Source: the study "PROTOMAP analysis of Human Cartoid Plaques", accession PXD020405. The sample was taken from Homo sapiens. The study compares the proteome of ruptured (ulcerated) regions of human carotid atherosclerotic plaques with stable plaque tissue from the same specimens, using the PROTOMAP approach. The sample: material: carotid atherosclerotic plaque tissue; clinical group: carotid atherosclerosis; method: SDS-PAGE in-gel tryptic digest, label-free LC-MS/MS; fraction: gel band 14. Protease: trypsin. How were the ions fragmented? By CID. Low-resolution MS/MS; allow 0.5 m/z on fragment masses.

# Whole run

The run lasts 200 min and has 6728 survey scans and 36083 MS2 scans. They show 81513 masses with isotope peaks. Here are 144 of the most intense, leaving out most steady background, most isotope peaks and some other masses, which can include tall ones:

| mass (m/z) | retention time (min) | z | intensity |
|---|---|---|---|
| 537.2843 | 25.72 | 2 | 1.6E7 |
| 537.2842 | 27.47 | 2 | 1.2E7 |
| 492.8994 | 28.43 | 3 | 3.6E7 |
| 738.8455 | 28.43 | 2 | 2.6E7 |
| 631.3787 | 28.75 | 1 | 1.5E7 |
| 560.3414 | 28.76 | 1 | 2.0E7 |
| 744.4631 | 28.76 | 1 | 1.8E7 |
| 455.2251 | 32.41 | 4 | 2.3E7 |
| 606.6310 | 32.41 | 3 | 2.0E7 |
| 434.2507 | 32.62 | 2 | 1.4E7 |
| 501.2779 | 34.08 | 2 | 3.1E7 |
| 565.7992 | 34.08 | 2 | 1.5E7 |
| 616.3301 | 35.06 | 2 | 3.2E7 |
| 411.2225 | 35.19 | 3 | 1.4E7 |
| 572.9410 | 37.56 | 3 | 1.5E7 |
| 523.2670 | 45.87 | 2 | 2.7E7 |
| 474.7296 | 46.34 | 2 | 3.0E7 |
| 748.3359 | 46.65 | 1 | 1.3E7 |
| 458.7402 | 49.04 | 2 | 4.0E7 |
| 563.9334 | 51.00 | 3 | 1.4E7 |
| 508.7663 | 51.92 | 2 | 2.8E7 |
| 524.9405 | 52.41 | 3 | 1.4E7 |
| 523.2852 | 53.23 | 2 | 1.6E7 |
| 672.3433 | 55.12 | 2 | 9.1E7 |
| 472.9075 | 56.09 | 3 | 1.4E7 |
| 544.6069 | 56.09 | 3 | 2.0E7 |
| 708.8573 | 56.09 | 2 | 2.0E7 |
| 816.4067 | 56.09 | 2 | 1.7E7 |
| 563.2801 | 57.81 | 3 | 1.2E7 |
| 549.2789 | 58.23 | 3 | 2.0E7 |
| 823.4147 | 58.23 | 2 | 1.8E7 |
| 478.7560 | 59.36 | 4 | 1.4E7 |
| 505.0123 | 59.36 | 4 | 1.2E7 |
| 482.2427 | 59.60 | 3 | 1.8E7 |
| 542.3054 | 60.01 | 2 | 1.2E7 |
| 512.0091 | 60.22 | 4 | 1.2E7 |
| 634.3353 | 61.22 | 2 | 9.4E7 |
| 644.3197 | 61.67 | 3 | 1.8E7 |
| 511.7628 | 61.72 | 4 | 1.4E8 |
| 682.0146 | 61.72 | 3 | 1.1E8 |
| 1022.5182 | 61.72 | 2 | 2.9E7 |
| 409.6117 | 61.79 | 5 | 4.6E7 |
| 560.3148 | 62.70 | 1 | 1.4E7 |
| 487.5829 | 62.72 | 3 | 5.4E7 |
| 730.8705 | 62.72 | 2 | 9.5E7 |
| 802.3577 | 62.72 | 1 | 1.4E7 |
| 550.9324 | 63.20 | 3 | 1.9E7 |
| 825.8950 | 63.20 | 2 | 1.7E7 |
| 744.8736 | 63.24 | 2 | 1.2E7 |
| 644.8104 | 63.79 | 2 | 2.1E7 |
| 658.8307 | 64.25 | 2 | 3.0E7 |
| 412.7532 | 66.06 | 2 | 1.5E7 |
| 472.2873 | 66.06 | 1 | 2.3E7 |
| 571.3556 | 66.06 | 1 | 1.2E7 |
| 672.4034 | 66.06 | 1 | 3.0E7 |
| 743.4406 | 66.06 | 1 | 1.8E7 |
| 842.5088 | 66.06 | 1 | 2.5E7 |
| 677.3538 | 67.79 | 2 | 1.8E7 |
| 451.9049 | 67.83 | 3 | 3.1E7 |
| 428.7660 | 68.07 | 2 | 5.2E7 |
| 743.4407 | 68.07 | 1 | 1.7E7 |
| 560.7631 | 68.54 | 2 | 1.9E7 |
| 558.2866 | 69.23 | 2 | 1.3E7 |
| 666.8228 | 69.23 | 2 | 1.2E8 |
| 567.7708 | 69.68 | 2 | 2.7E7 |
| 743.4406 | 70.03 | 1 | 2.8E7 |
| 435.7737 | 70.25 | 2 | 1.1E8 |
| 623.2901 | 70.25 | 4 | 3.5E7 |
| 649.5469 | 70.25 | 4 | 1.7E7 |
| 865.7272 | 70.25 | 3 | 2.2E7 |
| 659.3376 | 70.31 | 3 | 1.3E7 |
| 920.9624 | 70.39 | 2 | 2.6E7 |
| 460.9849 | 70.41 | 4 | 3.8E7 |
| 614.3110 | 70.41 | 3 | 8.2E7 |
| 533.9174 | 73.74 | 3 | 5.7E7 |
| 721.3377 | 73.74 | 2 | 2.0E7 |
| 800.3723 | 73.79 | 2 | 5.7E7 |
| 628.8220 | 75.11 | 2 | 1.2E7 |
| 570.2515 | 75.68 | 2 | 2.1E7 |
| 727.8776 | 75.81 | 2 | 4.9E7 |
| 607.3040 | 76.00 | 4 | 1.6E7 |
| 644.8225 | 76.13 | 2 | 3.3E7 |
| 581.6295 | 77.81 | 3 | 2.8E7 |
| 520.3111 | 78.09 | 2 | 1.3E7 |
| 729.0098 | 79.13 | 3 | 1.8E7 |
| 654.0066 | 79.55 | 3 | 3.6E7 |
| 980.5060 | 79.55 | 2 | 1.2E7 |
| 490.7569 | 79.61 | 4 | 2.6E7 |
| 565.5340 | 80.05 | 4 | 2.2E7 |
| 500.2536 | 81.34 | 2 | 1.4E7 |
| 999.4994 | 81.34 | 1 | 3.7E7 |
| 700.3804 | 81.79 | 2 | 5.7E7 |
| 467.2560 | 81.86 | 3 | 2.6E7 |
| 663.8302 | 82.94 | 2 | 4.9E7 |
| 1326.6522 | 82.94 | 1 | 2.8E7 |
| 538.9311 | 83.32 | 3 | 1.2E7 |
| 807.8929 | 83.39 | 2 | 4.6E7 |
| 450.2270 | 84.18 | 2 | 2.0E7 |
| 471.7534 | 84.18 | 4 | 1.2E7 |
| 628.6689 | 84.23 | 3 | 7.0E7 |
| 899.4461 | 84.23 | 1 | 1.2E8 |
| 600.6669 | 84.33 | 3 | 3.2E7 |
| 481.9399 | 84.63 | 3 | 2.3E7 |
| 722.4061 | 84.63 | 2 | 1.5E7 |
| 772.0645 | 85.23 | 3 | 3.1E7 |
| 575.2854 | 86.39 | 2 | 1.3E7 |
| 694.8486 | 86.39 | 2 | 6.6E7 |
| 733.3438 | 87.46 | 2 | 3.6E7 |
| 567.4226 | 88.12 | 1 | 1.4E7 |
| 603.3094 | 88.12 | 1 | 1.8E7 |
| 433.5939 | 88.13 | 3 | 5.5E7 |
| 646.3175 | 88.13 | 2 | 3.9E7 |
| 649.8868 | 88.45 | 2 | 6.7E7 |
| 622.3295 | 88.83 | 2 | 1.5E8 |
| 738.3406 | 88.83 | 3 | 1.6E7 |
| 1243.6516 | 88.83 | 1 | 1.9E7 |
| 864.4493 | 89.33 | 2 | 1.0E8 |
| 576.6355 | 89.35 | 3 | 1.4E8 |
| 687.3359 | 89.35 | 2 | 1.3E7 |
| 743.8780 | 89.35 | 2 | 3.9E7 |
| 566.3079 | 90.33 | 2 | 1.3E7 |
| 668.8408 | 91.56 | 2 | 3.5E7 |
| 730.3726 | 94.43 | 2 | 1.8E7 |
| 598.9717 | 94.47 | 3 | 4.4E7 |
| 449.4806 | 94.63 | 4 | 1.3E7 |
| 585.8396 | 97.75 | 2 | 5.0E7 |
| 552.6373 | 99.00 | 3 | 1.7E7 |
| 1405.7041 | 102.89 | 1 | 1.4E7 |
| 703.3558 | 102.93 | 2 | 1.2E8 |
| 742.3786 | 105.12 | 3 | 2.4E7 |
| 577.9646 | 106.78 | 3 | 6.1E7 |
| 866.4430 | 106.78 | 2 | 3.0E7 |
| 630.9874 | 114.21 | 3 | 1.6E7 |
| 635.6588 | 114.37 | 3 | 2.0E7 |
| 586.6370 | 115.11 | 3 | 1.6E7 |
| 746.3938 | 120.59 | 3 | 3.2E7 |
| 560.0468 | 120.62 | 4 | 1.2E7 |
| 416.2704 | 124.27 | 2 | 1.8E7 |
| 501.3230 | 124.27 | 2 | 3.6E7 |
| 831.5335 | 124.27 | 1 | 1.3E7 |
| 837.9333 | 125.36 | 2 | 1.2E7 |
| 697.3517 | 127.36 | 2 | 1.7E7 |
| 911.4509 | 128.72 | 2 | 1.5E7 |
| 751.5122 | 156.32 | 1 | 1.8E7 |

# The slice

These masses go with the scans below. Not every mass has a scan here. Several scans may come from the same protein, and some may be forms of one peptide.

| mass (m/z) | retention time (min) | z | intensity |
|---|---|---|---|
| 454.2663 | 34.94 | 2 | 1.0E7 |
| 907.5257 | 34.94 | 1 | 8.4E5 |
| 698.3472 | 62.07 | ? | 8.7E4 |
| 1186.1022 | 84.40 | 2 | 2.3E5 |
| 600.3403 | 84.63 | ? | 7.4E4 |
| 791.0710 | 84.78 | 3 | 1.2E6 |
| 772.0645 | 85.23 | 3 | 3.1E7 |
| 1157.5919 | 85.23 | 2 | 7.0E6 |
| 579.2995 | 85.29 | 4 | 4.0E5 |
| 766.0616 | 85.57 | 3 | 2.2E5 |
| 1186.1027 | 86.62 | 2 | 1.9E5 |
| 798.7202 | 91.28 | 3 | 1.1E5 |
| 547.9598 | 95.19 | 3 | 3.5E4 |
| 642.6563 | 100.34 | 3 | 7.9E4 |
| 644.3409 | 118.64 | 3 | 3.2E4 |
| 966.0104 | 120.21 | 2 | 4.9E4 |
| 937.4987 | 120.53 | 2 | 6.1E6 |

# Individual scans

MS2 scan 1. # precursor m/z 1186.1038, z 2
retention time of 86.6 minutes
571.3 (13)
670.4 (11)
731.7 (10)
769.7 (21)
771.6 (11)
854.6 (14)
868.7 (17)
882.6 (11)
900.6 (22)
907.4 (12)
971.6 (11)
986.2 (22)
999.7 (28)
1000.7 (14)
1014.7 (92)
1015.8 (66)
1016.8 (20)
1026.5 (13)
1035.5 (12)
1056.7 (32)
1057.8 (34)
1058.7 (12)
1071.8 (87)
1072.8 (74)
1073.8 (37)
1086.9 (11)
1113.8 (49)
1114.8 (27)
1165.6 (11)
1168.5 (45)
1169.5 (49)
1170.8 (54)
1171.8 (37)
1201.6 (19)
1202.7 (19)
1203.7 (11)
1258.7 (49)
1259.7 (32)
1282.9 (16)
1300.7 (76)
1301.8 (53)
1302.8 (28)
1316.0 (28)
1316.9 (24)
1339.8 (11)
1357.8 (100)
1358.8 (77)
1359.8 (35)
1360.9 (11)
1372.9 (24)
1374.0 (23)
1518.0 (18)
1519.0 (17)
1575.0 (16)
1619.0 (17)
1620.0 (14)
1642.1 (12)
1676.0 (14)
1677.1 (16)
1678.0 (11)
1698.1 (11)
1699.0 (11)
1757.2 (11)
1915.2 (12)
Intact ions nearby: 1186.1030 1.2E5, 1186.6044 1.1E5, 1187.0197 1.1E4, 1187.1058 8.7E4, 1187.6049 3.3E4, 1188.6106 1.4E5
Plausible peptides:
1) VTTVASH[+57.0215]TSDSDVPSGVTEVVVK - outside chance, 35%
2) VTTVASHTSDSD[+57.0215]VPSGVTEVVVK - outside chance, 15%
3) VTTVASHTSD[+57.0215]SDVPSGVTEVVVK - outside chance, 10%
4) VTTVASHTSDSDVPSGVTE[+57.0215]VVVK - outside chance, 5%
5) something else - outside chance, 35%
From: Clusterin (CLU, P10909), if the peptide is right
Fragments explained for the leading candidate:
b15++	771.6
b8+	854.6
y19++	986.2
y10+	1014.7
y10+ isotope	1015.8
b10+	1056.7
y11+	1113.8
y11+ isotope	1114.8
b12+	1258.7
b12+ isotope	1259.7
y13+	1316.0
y13+ isotope	1316.9
b13-H2O+	1339.8
b13+	1357.8
b13+ isotope	1358.8
y15+	1518.0
y15+ isotope	1519.0
y16+	1619.0
y16+ isotope	1620.0

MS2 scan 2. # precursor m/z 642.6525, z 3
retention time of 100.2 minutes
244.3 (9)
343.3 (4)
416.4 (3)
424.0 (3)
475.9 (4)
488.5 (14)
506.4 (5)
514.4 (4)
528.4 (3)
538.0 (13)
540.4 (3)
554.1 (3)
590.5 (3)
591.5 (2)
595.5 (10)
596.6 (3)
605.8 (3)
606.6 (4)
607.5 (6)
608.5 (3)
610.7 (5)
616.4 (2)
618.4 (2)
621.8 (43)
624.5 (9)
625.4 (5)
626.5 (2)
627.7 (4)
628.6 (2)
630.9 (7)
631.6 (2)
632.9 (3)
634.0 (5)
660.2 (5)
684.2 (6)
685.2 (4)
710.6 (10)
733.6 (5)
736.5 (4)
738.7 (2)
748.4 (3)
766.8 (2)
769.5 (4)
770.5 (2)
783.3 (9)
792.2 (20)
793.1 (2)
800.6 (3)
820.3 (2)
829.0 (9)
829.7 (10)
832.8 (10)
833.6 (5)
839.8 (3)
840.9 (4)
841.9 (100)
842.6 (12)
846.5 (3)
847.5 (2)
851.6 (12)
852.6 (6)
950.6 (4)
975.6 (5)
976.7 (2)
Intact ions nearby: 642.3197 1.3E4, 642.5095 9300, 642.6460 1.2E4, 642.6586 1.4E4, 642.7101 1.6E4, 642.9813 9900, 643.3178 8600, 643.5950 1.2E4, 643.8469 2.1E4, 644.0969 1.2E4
Plausible peptides:
1) KDTE[+14.0157]AGETFSSVQANLSK - uncertain, 50%
2) KD[+14.0157]TEAGETFSSVQANLSK - outside chance, 20%
3) K[+14.0157]DTEAGETFSSVQANLSK - outside chance, 10%
4) KDTEAGE[+14.0157]TFSSVQANLSK - outside chance, 5%
5) something else - outside chance, 15%
From: Replication factor C subunit 1 (RFC1, P35251), if the peptide is right
Fragments explained for the leading candidate:
b2+	244.3
b4+ or b9-H2O++	488.5
y5-H2O+	514.4
b6+	616.4
y8-NH3+ or b8-NH3+	829.7
y16++	841.9

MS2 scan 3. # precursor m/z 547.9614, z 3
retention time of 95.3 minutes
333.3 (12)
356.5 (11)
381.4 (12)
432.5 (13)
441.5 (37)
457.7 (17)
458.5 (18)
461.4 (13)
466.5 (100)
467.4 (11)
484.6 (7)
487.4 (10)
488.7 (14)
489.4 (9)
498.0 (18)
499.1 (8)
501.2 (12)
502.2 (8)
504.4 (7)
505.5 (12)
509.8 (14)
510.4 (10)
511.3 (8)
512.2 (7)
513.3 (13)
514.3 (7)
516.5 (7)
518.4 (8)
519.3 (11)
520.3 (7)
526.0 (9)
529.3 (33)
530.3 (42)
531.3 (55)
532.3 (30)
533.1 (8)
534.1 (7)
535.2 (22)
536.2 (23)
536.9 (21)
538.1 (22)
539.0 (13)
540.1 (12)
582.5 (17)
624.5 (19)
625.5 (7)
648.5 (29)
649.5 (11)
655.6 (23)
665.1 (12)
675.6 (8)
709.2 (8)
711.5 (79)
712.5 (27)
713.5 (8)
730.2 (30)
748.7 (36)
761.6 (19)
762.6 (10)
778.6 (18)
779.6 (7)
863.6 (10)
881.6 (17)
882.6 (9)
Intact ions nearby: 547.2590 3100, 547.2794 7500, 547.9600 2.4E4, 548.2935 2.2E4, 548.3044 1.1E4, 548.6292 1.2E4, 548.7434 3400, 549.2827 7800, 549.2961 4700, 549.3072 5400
Plausible peptides:
1) KYNELLK[+42.0106]SYQWK - probable, 90%
From: Clusterin (CLU, P10909)
Peaks accounted for:
y2+	333.3
y5++	356.5
b6++	381.4
y6++	441.5
y3+	461.4
b7++	466.5
y7++	498.0
b8++	509.8
b4-NH3+	518.4
y4+	624.5
y4+ isotope	625.5
b5+	648.5
b5+ isotope	649.5
b10++	655.6
y5+	711.5
y5+ isotope	712.5
b11++	748.7
b6+	761.6
b6+ isotope	762.6
y6+	881.6
y6+ isotope	882.6

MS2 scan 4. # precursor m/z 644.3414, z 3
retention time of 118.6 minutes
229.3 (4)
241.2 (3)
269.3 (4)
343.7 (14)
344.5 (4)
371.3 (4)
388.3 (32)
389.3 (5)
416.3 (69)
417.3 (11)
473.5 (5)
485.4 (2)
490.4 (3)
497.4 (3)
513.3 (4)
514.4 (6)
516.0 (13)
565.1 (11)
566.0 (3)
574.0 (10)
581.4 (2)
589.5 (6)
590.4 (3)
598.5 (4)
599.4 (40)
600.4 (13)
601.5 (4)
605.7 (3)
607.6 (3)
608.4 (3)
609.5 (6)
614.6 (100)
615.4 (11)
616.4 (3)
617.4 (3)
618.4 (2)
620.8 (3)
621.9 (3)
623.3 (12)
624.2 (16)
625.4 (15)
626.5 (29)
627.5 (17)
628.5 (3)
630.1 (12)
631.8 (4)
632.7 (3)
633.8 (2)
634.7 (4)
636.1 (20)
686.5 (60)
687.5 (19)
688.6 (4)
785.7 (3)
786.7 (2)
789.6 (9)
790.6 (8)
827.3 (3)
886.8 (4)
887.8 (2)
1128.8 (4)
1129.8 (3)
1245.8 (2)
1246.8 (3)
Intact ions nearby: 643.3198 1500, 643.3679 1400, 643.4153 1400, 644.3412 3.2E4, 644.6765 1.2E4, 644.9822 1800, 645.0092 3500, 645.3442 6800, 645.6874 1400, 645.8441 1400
Plausible peptides:
1) [+57.0215]-LFDSDPITVTVPVEVSR - outside chance, 20%
2) LFDSD[+57.0215]PITVTVPVEVSR - outside chance, 10%
3) LFD[+57.0215]SDPITVTVPVEVSR - outside chance, 10%
4) something else - uncertain, 60%
From: Clusterin (CLU, P10909), if the peptide is right
Fragments explained for the leading candidate:
y6++	343.7
y4+	490.4
b10-H2O++	565.1
b10++	574.0
y5+	589.5
b11-H2O++	614.6
b11++	623.3
y6+	686.5
y6+ isotope	687.5
b11+	1245.8

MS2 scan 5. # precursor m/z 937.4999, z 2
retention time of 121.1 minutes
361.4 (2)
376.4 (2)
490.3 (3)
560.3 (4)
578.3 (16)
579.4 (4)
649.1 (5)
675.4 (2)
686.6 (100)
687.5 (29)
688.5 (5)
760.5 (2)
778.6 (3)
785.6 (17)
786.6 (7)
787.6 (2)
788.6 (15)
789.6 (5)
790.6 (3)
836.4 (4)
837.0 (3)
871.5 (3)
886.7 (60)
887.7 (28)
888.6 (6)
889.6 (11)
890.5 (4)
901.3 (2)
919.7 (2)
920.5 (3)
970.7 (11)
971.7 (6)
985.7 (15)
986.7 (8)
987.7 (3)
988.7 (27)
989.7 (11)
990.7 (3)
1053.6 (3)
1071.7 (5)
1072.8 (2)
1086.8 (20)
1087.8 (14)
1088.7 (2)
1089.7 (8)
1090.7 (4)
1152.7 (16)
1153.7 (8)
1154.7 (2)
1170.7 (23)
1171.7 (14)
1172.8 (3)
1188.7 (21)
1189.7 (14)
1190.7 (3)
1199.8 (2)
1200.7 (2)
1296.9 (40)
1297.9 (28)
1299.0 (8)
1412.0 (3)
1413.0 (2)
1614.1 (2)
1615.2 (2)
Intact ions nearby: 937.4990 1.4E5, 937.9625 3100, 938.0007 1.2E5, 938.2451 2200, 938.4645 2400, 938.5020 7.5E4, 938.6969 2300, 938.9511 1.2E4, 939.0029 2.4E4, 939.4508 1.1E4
Plausible peptides:
1) LFDSDPITVTVPVEVSR - secure, 99%
From: Clusterin (CLU, P10909)
Peaks accounted for:
y3+	361.4
b3+	376.4
y4+	490.3
b5-H2O+	560.3
b5+	578.3
b5+ isotope	579.4
y12++	649.1
b6+	675.4
y6+	686.6
y6+ isotope	687.5
a7+	760.5
y7+	785.6
y7+ isotope	786.6
b7+	788.6
b7+ isotope	789.6
b8-H2O+	871.5
y8+	886.7
y8+ isotope	887.7
b8+	889.6
b8+ isotope	890.5
b9-H2O+	970.7
b9-H2O+ isotope	971.7
y9+	985.7
y9+ isotope	986.7
b9+	988.7
b9+ isotope	989.7
b10-H2O+	1071.7
b10-H2O+ isotope	1072.8
y10+	1086.8
y10+ isotope	1087.8
b10+	1089.7
b10+ isotope	1090.7
b11-H2O+	1170.7
b11-H2O+ isotope	1171.7
b11+	1188.7
b11+ isotope	1189.7
y11+	1199.8
y11+ isotope	1200.7
y12+	1296.9
y12+ isotope	1297.9
y13+	1412.0
y13+ isotope	1413.0
y15+	1614.1
y15+ isotope	1615.2

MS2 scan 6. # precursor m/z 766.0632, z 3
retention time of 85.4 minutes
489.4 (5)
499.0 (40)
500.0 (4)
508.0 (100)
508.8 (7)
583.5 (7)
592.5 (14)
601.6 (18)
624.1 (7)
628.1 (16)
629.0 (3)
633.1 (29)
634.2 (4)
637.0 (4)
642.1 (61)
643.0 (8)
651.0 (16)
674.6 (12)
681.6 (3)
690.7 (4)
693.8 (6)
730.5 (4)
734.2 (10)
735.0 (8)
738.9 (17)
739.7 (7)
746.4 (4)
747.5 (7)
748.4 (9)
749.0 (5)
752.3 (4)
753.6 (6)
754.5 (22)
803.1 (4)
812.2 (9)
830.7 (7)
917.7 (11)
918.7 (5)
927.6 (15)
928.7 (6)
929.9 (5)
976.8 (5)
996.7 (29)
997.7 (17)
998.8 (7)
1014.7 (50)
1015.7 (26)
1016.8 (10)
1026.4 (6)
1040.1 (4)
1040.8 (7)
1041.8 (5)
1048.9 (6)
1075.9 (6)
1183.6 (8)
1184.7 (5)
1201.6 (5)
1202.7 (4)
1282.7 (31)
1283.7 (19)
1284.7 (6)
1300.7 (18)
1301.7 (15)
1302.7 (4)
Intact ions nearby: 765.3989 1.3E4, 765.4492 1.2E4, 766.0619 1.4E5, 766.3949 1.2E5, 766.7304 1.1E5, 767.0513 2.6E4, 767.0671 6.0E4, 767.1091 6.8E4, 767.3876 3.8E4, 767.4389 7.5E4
Plausible peptides: unassigned

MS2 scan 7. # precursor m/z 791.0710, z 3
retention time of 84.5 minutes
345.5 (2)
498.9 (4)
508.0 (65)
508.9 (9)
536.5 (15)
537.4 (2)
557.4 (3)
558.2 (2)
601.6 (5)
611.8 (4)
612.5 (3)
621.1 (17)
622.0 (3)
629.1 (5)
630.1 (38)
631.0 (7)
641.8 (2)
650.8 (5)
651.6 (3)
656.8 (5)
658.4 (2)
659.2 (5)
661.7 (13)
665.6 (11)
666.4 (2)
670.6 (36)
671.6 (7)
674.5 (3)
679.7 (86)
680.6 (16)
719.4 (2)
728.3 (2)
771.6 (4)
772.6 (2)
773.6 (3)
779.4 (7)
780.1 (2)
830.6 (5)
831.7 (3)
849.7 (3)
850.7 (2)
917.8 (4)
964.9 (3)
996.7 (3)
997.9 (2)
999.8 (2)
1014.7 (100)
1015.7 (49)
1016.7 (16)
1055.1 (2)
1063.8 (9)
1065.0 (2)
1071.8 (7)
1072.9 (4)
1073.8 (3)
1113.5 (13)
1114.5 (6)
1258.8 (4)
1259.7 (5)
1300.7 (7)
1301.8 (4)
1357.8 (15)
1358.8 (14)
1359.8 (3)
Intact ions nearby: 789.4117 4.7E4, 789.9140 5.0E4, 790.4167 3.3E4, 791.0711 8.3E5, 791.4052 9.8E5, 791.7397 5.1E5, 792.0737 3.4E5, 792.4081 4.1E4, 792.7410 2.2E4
Plausible peptides:
1) VTTVASHTSD[+57.0215]SDVPSGVTEVVVK - outside chance, 15%
2) [+57.0215]-VTTVASHTSDSDVPSGVTEVVVK - outside chance, 10%
3) VTTVASH[+57.0215]TSDSDVPSGVTEVVVK - outside chance, 5%
4) VTTVASHTSDSD[+57.0215]VPSGVTEVVVK - outside chance, 5%
5) something else - favoured, 65%
From: Clusterin (CLU, P10909), if the peptide is right
Fragments explained for the leading candidate:
y10++	508.0
y11++	557.4
b12-H2O++	621.1
b12++	630.1
b13-H2O++	670.6
y6+	674.5
b13++	679.7
b15++	771.6
y7+	773.6
y8+	830.6
y8+ isotope	831.7
b17++	849.7
y9+	917.8
y10-H2O+	996.7
y10+	1014.7
y10+ isotope	1015.7
b21++	1063.8
b22++	1113.5
b12+	1258.8
b13+	1357.8
b13+ isotope	1358.8

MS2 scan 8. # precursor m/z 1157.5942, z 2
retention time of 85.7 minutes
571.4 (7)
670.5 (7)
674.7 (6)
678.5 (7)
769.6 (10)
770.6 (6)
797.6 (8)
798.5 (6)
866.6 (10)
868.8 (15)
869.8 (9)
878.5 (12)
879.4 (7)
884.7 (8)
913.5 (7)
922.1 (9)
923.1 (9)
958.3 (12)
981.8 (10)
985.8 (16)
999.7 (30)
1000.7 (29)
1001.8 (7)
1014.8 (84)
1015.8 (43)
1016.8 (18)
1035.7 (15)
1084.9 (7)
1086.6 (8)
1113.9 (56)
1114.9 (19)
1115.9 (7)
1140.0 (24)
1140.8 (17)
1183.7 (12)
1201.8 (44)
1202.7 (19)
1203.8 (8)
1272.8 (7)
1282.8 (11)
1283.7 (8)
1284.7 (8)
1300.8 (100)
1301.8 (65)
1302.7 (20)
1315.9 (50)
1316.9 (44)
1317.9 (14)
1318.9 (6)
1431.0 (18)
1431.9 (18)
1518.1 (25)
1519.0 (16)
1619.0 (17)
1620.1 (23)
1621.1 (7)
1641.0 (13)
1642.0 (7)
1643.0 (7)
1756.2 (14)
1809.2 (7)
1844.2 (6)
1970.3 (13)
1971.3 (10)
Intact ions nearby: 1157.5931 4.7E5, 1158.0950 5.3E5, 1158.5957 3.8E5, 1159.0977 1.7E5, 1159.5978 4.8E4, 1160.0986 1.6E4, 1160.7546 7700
Plausible peptides:
1) VTTVASHTSDSDVPSGVTEVVVK - secure, 99%
From: Clusterin (CLU, P10909)
Peaks accounted for:
y6+	674.7
b7-H2O+	678.5
a8+	769.6
b8+	797.6
b9-H2O+	866.6
y17++	878.5
b9+	884.7
y18++	922.1
b10-H2O+	981.8
b20++	985.8
b10+	999.7
y10+	1014.8
y10+ isotope	1015.8
b22++	1084.9
b11+	1086.6
y11+	1113.9
y11+ isotope	1114.9
b12-H2O+	1183.7
b12+	1201.8
b12+ isotope	1202.7
a13+	1272.8
b13-H2O+	1282.8
b13-H2O+ isotope	1283.7
b13+	1300.8
b13+ isotope	1301.8
y13+	1315.9
y13+ isotope	1316.9
y14+	1431.0
y14+ isotope	1431.9
y15+	1518.1
y15+ isotope	1519.0
y16+	1619.0
b17+	1641.0
b17+ isotope	1642.0
y17+	1756.2
b20+	1970.3
b20+ isotope	1971.3

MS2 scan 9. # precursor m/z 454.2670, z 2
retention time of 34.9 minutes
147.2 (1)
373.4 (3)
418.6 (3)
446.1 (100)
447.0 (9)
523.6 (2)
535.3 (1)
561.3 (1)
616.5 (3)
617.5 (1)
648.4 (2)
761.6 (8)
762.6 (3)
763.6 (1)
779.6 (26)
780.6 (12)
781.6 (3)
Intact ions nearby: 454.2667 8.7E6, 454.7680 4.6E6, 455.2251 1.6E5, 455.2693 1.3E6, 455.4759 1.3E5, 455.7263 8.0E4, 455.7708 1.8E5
Relative to scan 3, the neutral mass is about 734.34 Da lighter. The peaks in common include that scan's b5+ and b6+. Moved by the same mass: that scan's y6+ to 147.2 (y1+ here).
Plausible peptides:
1) KYNELLK - probable, 95%
From: Clusterin (CLU, P10909)
Peaks accounted for:
y1+	147.2
y3+	373.4
b4+	535.3
y5+	616.5
y5+ isotope	617.5
b5+	648.4
b6+	761.6
y6+	779.6
y6+ isotope	780.6

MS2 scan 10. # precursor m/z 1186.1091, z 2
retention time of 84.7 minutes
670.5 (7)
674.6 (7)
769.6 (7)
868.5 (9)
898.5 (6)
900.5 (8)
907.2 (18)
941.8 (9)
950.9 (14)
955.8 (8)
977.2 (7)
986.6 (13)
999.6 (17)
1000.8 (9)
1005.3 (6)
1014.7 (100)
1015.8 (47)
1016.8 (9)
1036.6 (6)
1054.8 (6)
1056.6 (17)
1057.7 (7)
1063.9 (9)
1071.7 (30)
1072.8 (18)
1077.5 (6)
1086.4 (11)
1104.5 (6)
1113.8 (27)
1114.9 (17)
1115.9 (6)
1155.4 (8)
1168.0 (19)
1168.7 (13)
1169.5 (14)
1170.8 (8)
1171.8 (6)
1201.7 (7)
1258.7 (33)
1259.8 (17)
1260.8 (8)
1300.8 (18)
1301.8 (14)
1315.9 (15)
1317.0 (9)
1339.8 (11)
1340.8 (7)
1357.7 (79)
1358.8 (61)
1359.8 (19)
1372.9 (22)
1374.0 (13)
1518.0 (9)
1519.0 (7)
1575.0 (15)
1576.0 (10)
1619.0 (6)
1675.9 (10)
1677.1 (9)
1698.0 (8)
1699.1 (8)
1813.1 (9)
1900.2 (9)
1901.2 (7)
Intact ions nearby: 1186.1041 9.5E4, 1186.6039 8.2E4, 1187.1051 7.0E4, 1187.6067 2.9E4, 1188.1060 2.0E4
Plausible peptides:
1) VTTVASHTSDSD[+57.0215]VPSGVTEVVVK - outside chance, 20%
2) VTTVASHTSD[+57.0215]SDVPSGVTEVVVK - outside chance, 15%
3) something else - favoured, 65%
From: Clusterin (CLU, P10909), if the peptide is right
Fragments explained for the leading candidate:
y6+	674.6
a8+	769.6
y17++	907.2
y18++	950.9
y19-H2O++	977.2
b10+	999.6
b10+ isotope	1000.8
y10+	1014.7
y10+ isotope	1015.8
y21++	1086.4
y11+	1113.8
y11+ isotope	1114.9
b12+	1258.7
b12+ isotope	1259.8
b13+	1357.7
b13+ isotope	1358.8
y13+	1372.9
y13+ isotope	1374.0
y15+	1575.0
y15+ isotope	1576.0
y16+	1675.9
y16+ isotope	1677.1
b17+	1698.0
b17+ isotope	1699.1
y17+	1813.1
y18+	1900.2
y18+ isotope	1901.2

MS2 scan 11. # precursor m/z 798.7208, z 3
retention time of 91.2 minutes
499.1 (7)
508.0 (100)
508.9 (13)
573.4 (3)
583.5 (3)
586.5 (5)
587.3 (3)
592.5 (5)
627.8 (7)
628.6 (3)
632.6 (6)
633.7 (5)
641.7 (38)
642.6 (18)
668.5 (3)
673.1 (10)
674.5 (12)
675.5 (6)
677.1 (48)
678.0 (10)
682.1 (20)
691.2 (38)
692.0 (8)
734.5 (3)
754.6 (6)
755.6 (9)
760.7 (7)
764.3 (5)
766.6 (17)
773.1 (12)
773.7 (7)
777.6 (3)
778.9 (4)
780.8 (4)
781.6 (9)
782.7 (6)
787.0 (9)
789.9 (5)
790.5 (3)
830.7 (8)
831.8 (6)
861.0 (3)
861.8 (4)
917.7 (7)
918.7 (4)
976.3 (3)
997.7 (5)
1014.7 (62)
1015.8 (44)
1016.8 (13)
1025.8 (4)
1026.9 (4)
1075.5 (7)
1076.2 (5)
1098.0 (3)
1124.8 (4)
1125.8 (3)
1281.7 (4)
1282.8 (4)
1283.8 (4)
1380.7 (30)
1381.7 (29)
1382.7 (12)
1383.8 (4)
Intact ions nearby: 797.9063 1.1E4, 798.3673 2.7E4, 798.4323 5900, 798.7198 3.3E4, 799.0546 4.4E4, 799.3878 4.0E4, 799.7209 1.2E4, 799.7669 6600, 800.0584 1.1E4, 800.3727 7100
Plausible peptides:
1) VTTVAS[+79.9663]HTSDSDVPSGVTEVVVK - outside chance, 30%
2) VTTVASHTS[+79.9663]DSDVPSGVTEVVVK - outside chance, 25%
3) VTTVASHTSDS[+79.9663]DVPSGVTEVVVK - outside chance, 15%
4) VTT[+79.9663]VASHTSDSDVPSGVTEVVVK - outside chance, 15%
5) something else - outside chance, 15%
From: Clusterin (CLU, P10909)
Fragments explained for the leading candidate:
y10++	508.0
b12-H3PO4++	592.5
b12++	641.7
y6+	674.5
y6+ isotope	675.5
b13-H2O++	682.1
b13++	691.2
y7-H2O+	755.6
y7+	773.7
y8+	830.7
b17++	861.0
y9+	917.7
y9+ isotope	918.7
y10+	1014.7
y10+ isotope	1015.8
b22++	1124.8
b12+	1281.7
b13-H3PO4+	1282.8
b13+	1380.7
b13+ isotope	1381.7

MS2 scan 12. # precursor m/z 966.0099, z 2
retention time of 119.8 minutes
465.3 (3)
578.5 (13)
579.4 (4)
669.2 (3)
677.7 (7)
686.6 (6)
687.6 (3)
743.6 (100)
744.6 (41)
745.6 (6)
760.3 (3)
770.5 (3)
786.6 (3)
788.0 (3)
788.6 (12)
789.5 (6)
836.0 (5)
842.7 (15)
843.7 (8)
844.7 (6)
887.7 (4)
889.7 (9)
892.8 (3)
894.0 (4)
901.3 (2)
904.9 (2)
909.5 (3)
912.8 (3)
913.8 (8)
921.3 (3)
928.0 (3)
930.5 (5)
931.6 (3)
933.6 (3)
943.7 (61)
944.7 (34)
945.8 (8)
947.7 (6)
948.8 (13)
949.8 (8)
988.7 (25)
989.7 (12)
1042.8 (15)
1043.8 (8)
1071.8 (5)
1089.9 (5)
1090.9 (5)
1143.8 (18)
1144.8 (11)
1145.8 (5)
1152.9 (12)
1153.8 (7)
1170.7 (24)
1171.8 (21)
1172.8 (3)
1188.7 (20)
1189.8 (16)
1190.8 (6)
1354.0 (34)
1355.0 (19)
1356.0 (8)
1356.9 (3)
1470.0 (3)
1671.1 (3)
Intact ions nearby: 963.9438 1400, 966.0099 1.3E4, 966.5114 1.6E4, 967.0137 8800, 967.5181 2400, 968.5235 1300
Against scan 5, this peptide measures about 57.02 Da heavier. The peaks in common include that scan's b5+, b7+, b8+, b9+, b10+ and b11+. Shifted by that mass: that scan's y6+ to 743.6, y7+ to 842.7, y8+ to 943.7, y9+ to 1042.8, y10+ to 1143.8.
Plausible peptides:
1) LFDSDPITVTVPVE[+57.0215]VSR - favoured, 70%
2) something else - outside chance, 30%
From: Clusterin (CLU, P10909), if the peptide is right
Peaks accounted for:
b5+	578.5
b5+ isotope	579.4
y12++	677.7
y6+	743.6
y6+ isotope	744.6
b7-H2O+	770.5
b7+	788.6
b7+ isotope	789.5
y7+	842.7
y7+ isotope	843.7
b8+	889.7
y8+	943.7
y8+ isotope	944.7
b9+	988.7
b9+ isotope	989.7
y9+	1042.8
y9+ isotope	1043.8
b10-H2O+	1071.8
b10+	1089.9
y10+	1143.8
y10+ isotope	1144.8
b11-H2O+	1170.7
b11-H2O+ isotope	1171.8
b11+	1188.7
b11+ isotope	1189.8
y12+	1354.0
y12+ isotope	1355.0
y15+	1671.1

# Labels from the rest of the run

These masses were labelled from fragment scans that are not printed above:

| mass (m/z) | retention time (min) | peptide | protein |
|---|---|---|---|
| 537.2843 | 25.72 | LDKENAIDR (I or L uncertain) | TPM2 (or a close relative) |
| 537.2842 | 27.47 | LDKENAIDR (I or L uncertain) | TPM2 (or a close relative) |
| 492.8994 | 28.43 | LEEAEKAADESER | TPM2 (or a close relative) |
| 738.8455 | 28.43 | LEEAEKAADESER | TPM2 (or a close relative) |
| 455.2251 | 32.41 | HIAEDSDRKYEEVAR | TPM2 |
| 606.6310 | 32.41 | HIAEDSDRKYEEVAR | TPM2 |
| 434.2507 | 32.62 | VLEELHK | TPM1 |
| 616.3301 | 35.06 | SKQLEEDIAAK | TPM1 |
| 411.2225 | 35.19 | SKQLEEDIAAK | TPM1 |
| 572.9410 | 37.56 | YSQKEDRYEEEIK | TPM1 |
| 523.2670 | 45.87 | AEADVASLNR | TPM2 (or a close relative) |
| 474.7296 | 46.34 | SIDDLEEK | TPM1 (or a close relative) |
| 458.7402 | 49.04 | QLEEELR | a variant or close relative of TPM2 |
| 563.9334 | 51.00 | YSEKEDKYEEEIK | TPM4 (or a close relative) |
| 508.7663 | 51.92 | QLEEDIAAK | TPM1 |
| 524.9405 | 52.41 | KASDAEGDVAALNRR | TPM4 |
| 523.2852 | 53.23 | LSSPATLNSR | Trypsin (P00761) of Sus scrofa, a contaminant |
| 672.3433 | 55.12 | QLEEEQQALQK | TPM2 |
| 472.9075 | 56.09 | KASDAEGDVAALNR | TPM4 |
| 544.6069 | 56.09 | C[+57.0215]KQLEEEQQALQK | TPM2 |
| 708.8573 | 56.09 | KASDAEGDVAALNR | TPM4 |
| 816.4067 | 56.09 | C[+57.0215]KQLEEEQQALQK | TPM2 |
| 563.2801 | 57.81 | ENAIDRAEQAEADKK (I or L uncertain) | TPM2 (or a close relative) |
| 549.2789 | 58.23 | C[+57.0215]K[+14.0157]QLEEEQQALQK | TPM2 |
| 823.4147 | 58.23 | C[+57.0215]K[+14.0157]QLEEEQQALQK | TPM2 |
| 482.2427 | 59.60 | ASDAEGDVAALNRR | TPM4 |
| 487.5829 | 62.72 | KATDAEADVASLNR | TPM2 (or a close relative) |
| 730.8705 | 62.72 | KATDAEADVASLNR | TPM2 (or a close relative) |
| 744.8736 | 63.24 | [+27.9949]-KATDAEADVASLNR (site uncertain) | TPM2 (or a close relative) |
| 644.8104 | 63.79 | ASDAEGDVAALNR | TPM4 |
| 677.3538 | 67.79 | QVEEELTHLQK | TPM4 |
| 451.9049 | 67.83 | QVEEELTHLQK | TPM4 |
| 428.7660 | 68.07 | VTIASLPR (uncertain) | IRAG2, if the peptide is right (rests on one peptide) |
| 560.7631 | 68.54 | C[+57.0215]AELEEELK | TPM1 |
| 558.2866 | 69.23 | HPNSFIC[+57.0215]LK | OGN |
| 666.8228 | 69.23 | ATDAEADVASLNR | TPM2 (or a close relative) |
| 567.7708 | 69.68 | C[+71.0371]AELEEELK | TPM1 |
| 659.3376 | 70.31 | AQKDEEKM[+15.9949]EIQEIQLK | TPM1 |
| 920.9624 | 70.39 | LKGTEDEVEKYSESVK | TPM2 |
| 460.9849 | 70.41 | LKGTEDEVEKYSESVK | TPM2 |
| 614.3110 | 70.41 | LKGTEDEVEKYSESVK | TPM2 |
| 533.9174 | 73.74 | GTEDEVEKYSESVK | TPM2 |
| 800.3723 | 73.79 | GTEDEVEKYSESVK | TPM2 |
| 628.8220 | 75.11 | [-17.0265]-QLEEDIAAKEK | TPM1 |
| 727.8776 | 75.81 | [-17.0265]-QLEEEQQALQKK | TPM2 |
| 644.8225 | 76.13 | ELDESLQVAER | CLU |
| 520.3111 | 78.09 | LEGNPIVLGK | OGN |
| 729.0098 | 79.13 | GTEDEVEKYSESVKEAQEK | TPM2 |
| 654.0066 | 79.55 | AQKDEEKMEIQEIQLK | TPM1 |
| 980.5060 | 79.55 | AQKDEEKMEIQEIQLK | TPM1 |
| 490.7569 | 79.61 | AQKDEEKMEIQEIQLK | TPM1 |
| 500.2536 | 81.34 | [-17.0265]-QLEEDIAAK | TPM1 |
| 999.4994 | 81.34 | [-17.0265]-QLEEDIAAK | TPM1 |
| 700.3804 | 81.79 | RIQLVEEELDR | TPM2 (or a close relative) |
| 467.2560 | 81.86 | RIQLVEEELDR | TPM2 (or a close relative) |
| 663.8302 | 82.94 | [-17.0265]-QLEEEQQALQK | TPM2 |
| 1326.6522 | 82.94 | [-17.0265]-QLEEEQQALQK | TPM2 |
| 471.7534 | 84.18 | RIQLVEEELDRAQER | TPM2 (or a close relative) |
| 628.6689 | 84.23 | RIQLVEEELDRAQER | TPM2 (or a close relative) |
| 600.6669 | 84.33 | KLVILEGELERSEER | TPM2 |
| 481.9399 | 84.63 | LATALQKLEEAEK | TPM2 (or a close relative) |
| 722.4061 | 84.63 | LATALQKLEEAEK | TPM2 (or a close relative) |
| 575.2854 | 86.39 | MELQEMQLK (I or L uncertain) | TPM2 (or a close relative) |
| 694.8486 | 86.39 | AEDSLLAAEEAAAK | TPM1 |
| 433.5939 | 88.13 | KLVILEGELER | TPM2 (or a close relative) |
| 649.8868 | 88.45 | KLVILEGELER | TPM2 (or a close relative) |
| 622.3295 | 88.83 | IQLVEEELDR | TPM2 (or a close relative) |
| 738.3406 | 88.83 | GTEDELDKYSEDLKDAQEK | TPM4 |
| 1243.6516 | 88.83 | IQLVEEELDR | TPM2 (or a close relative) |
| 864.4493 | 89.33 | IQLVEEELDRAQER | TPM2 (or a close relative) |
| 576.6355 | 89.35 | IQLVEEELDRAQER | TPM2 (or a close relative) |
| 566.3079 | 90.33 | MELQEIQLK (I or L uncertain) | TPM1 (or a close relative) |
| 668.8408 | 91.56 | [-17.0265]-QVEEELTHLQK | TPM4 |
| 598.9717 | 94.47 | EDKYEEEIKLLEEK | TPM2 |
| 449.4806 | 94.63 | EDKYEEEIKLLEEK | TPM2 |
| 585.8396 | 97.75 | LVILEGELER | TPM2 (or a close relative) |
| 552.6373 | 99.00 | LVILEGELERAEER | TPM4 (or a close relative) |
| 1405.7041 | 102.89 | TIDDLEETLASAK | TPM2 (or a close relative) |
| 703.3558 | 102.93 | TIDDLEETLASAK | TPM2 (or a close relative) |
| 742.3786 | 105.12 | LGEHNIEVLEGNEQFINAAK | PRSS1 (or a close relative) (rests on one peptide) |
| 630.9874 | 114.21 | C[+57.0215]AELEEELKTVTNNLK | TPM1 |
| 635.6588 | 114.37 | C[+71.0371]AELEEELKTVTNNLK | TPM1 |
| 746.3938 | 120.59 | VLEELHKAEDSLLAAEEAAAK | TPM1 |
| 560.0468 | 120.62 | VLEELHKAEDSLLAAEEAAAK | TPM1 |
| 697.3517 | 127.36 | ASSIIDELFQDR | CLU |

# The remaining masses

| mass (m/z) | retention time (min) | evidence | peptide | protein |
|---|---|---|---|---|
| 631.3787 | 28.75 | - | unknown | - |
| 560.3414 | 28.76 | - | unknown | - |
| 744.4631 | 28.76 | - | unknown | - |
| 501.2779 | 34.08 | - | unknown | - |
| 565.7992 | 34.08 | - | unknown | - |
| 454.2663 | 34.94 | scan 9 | KYNELLK | CLU |
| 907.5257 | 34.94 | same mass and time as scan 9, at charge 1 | KYNELLK | CLU |
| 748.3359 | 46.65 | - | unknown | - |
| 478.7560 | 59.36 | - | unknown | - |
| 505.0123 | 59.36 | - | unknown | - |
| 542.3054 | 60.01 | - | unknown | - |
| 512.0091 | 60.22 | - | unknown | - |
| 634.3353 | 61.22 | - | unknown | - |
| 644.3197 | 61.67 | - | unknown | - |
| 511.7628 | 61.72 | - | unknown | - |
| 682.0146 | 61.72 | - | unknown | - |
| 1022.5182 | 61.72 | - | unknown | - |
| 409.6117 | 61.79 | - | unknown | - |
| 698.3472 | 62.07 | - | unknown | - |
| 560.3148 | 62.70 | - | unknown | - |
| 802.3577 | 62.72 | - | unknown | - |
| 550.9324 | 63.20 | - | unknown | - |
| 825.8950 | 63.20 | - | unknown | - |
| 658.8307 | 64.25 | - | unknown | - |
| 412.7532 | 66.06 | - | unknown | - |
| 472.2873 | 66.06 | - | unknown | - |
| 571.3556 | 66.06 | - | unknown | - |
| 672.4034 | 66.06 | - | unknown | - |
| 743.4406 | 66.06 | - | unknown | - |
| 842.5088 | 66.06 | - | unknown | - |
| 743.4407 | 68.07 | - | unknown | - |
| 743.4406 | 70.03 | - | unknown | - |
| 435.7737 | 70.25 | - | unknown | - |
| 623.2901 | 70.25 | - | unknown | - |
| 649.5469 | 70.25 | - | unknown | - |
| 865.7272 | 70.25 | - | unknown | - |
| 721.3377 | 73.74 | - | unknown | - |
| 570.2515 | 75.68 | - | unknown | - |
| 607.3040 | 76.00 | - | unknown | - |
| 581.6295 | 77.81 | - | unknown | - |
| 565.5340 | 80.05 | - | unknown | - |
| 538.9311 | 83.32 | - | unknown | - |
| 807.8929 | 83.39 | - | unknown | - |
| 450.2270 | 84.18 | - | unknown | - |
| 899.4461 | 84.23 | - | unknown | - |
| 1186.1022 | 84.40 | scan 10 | VTTVASHTSDSD[+57.0215]VPSGVTEVVVK (only a guess) | CLU, if the peptide is right |
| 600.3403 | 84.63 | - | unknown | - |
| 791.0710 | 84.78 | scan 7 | VTTVASHTSD[+57.0215]SDVPSGVTEVVVK (only a guess) | CLU, if the peptide is right |
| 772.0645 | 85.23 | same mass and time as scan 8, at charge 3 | VTTVASHTSDSDVPSGVTEVVVK | CLU |
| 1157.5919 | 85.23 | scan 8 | VTTVASHTSDSDVPSGVTEVVVK | CLU |
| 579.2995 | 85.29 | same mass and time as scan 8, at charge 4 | VTTVASHTSDSDVPSGVTEVVVK | CLU |
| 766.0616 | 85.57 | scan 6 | unknown | - |
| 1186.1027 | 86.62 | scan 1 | VTTVASH[+57.0215]TSDSDVPSGVTEVVVK (only a guess) | CLU, if the peptide is right |
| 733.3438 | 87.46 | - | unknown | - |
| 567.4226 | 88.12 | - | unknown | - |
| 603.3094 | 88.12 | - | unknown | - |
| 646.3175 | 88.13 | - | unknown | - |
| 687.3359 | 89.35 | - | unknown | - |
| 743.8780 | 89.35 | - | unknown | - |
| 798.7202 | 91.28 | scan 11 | VTTVAS[+79.9663]HTSDSDVPSGVTEVVVK (site uncertain) | CLU |
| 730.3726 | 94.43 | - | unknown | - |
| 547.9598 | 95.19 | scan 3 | KYNELLK[+42.0106]SYQWK | CLU |
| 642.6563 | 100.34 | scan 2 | KDTE[+14.0157]AGETFSSVQANLSK (only a guess) | RFC1, if the peptide is right |
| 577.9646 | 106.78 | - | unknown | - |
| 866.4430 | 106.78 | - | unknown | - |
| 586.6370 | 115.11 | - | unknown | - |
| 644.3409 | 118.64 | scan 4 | [+57.0215]-LFDSDPITVTVPVEVSR (only a guess) | CLU, if the peptide is right |
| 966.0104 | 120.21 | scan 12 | LFDSDPITVTVPVE[+57.0215]VSR (uncertain) | CLU, if the peptide is right |
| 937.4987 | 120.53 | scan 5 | LFDSDPITVTVPVEVSR | CLU |
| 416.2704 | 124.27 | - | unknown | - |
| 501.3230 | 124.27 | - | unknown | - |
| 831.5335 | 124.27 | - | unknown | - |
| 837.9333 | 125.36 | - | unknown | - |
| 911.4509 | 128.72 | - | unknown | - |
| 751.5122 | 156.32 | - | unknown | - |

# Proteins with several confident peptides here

- Scans 3, 5, 8, 9 and 11: 4 peptides of Clusterin (CLU, P10909). These scans cover residues 340-351 and 386-425 of its 449 residues. Scans 1, 4, 7, 10 and 12 may belong here too.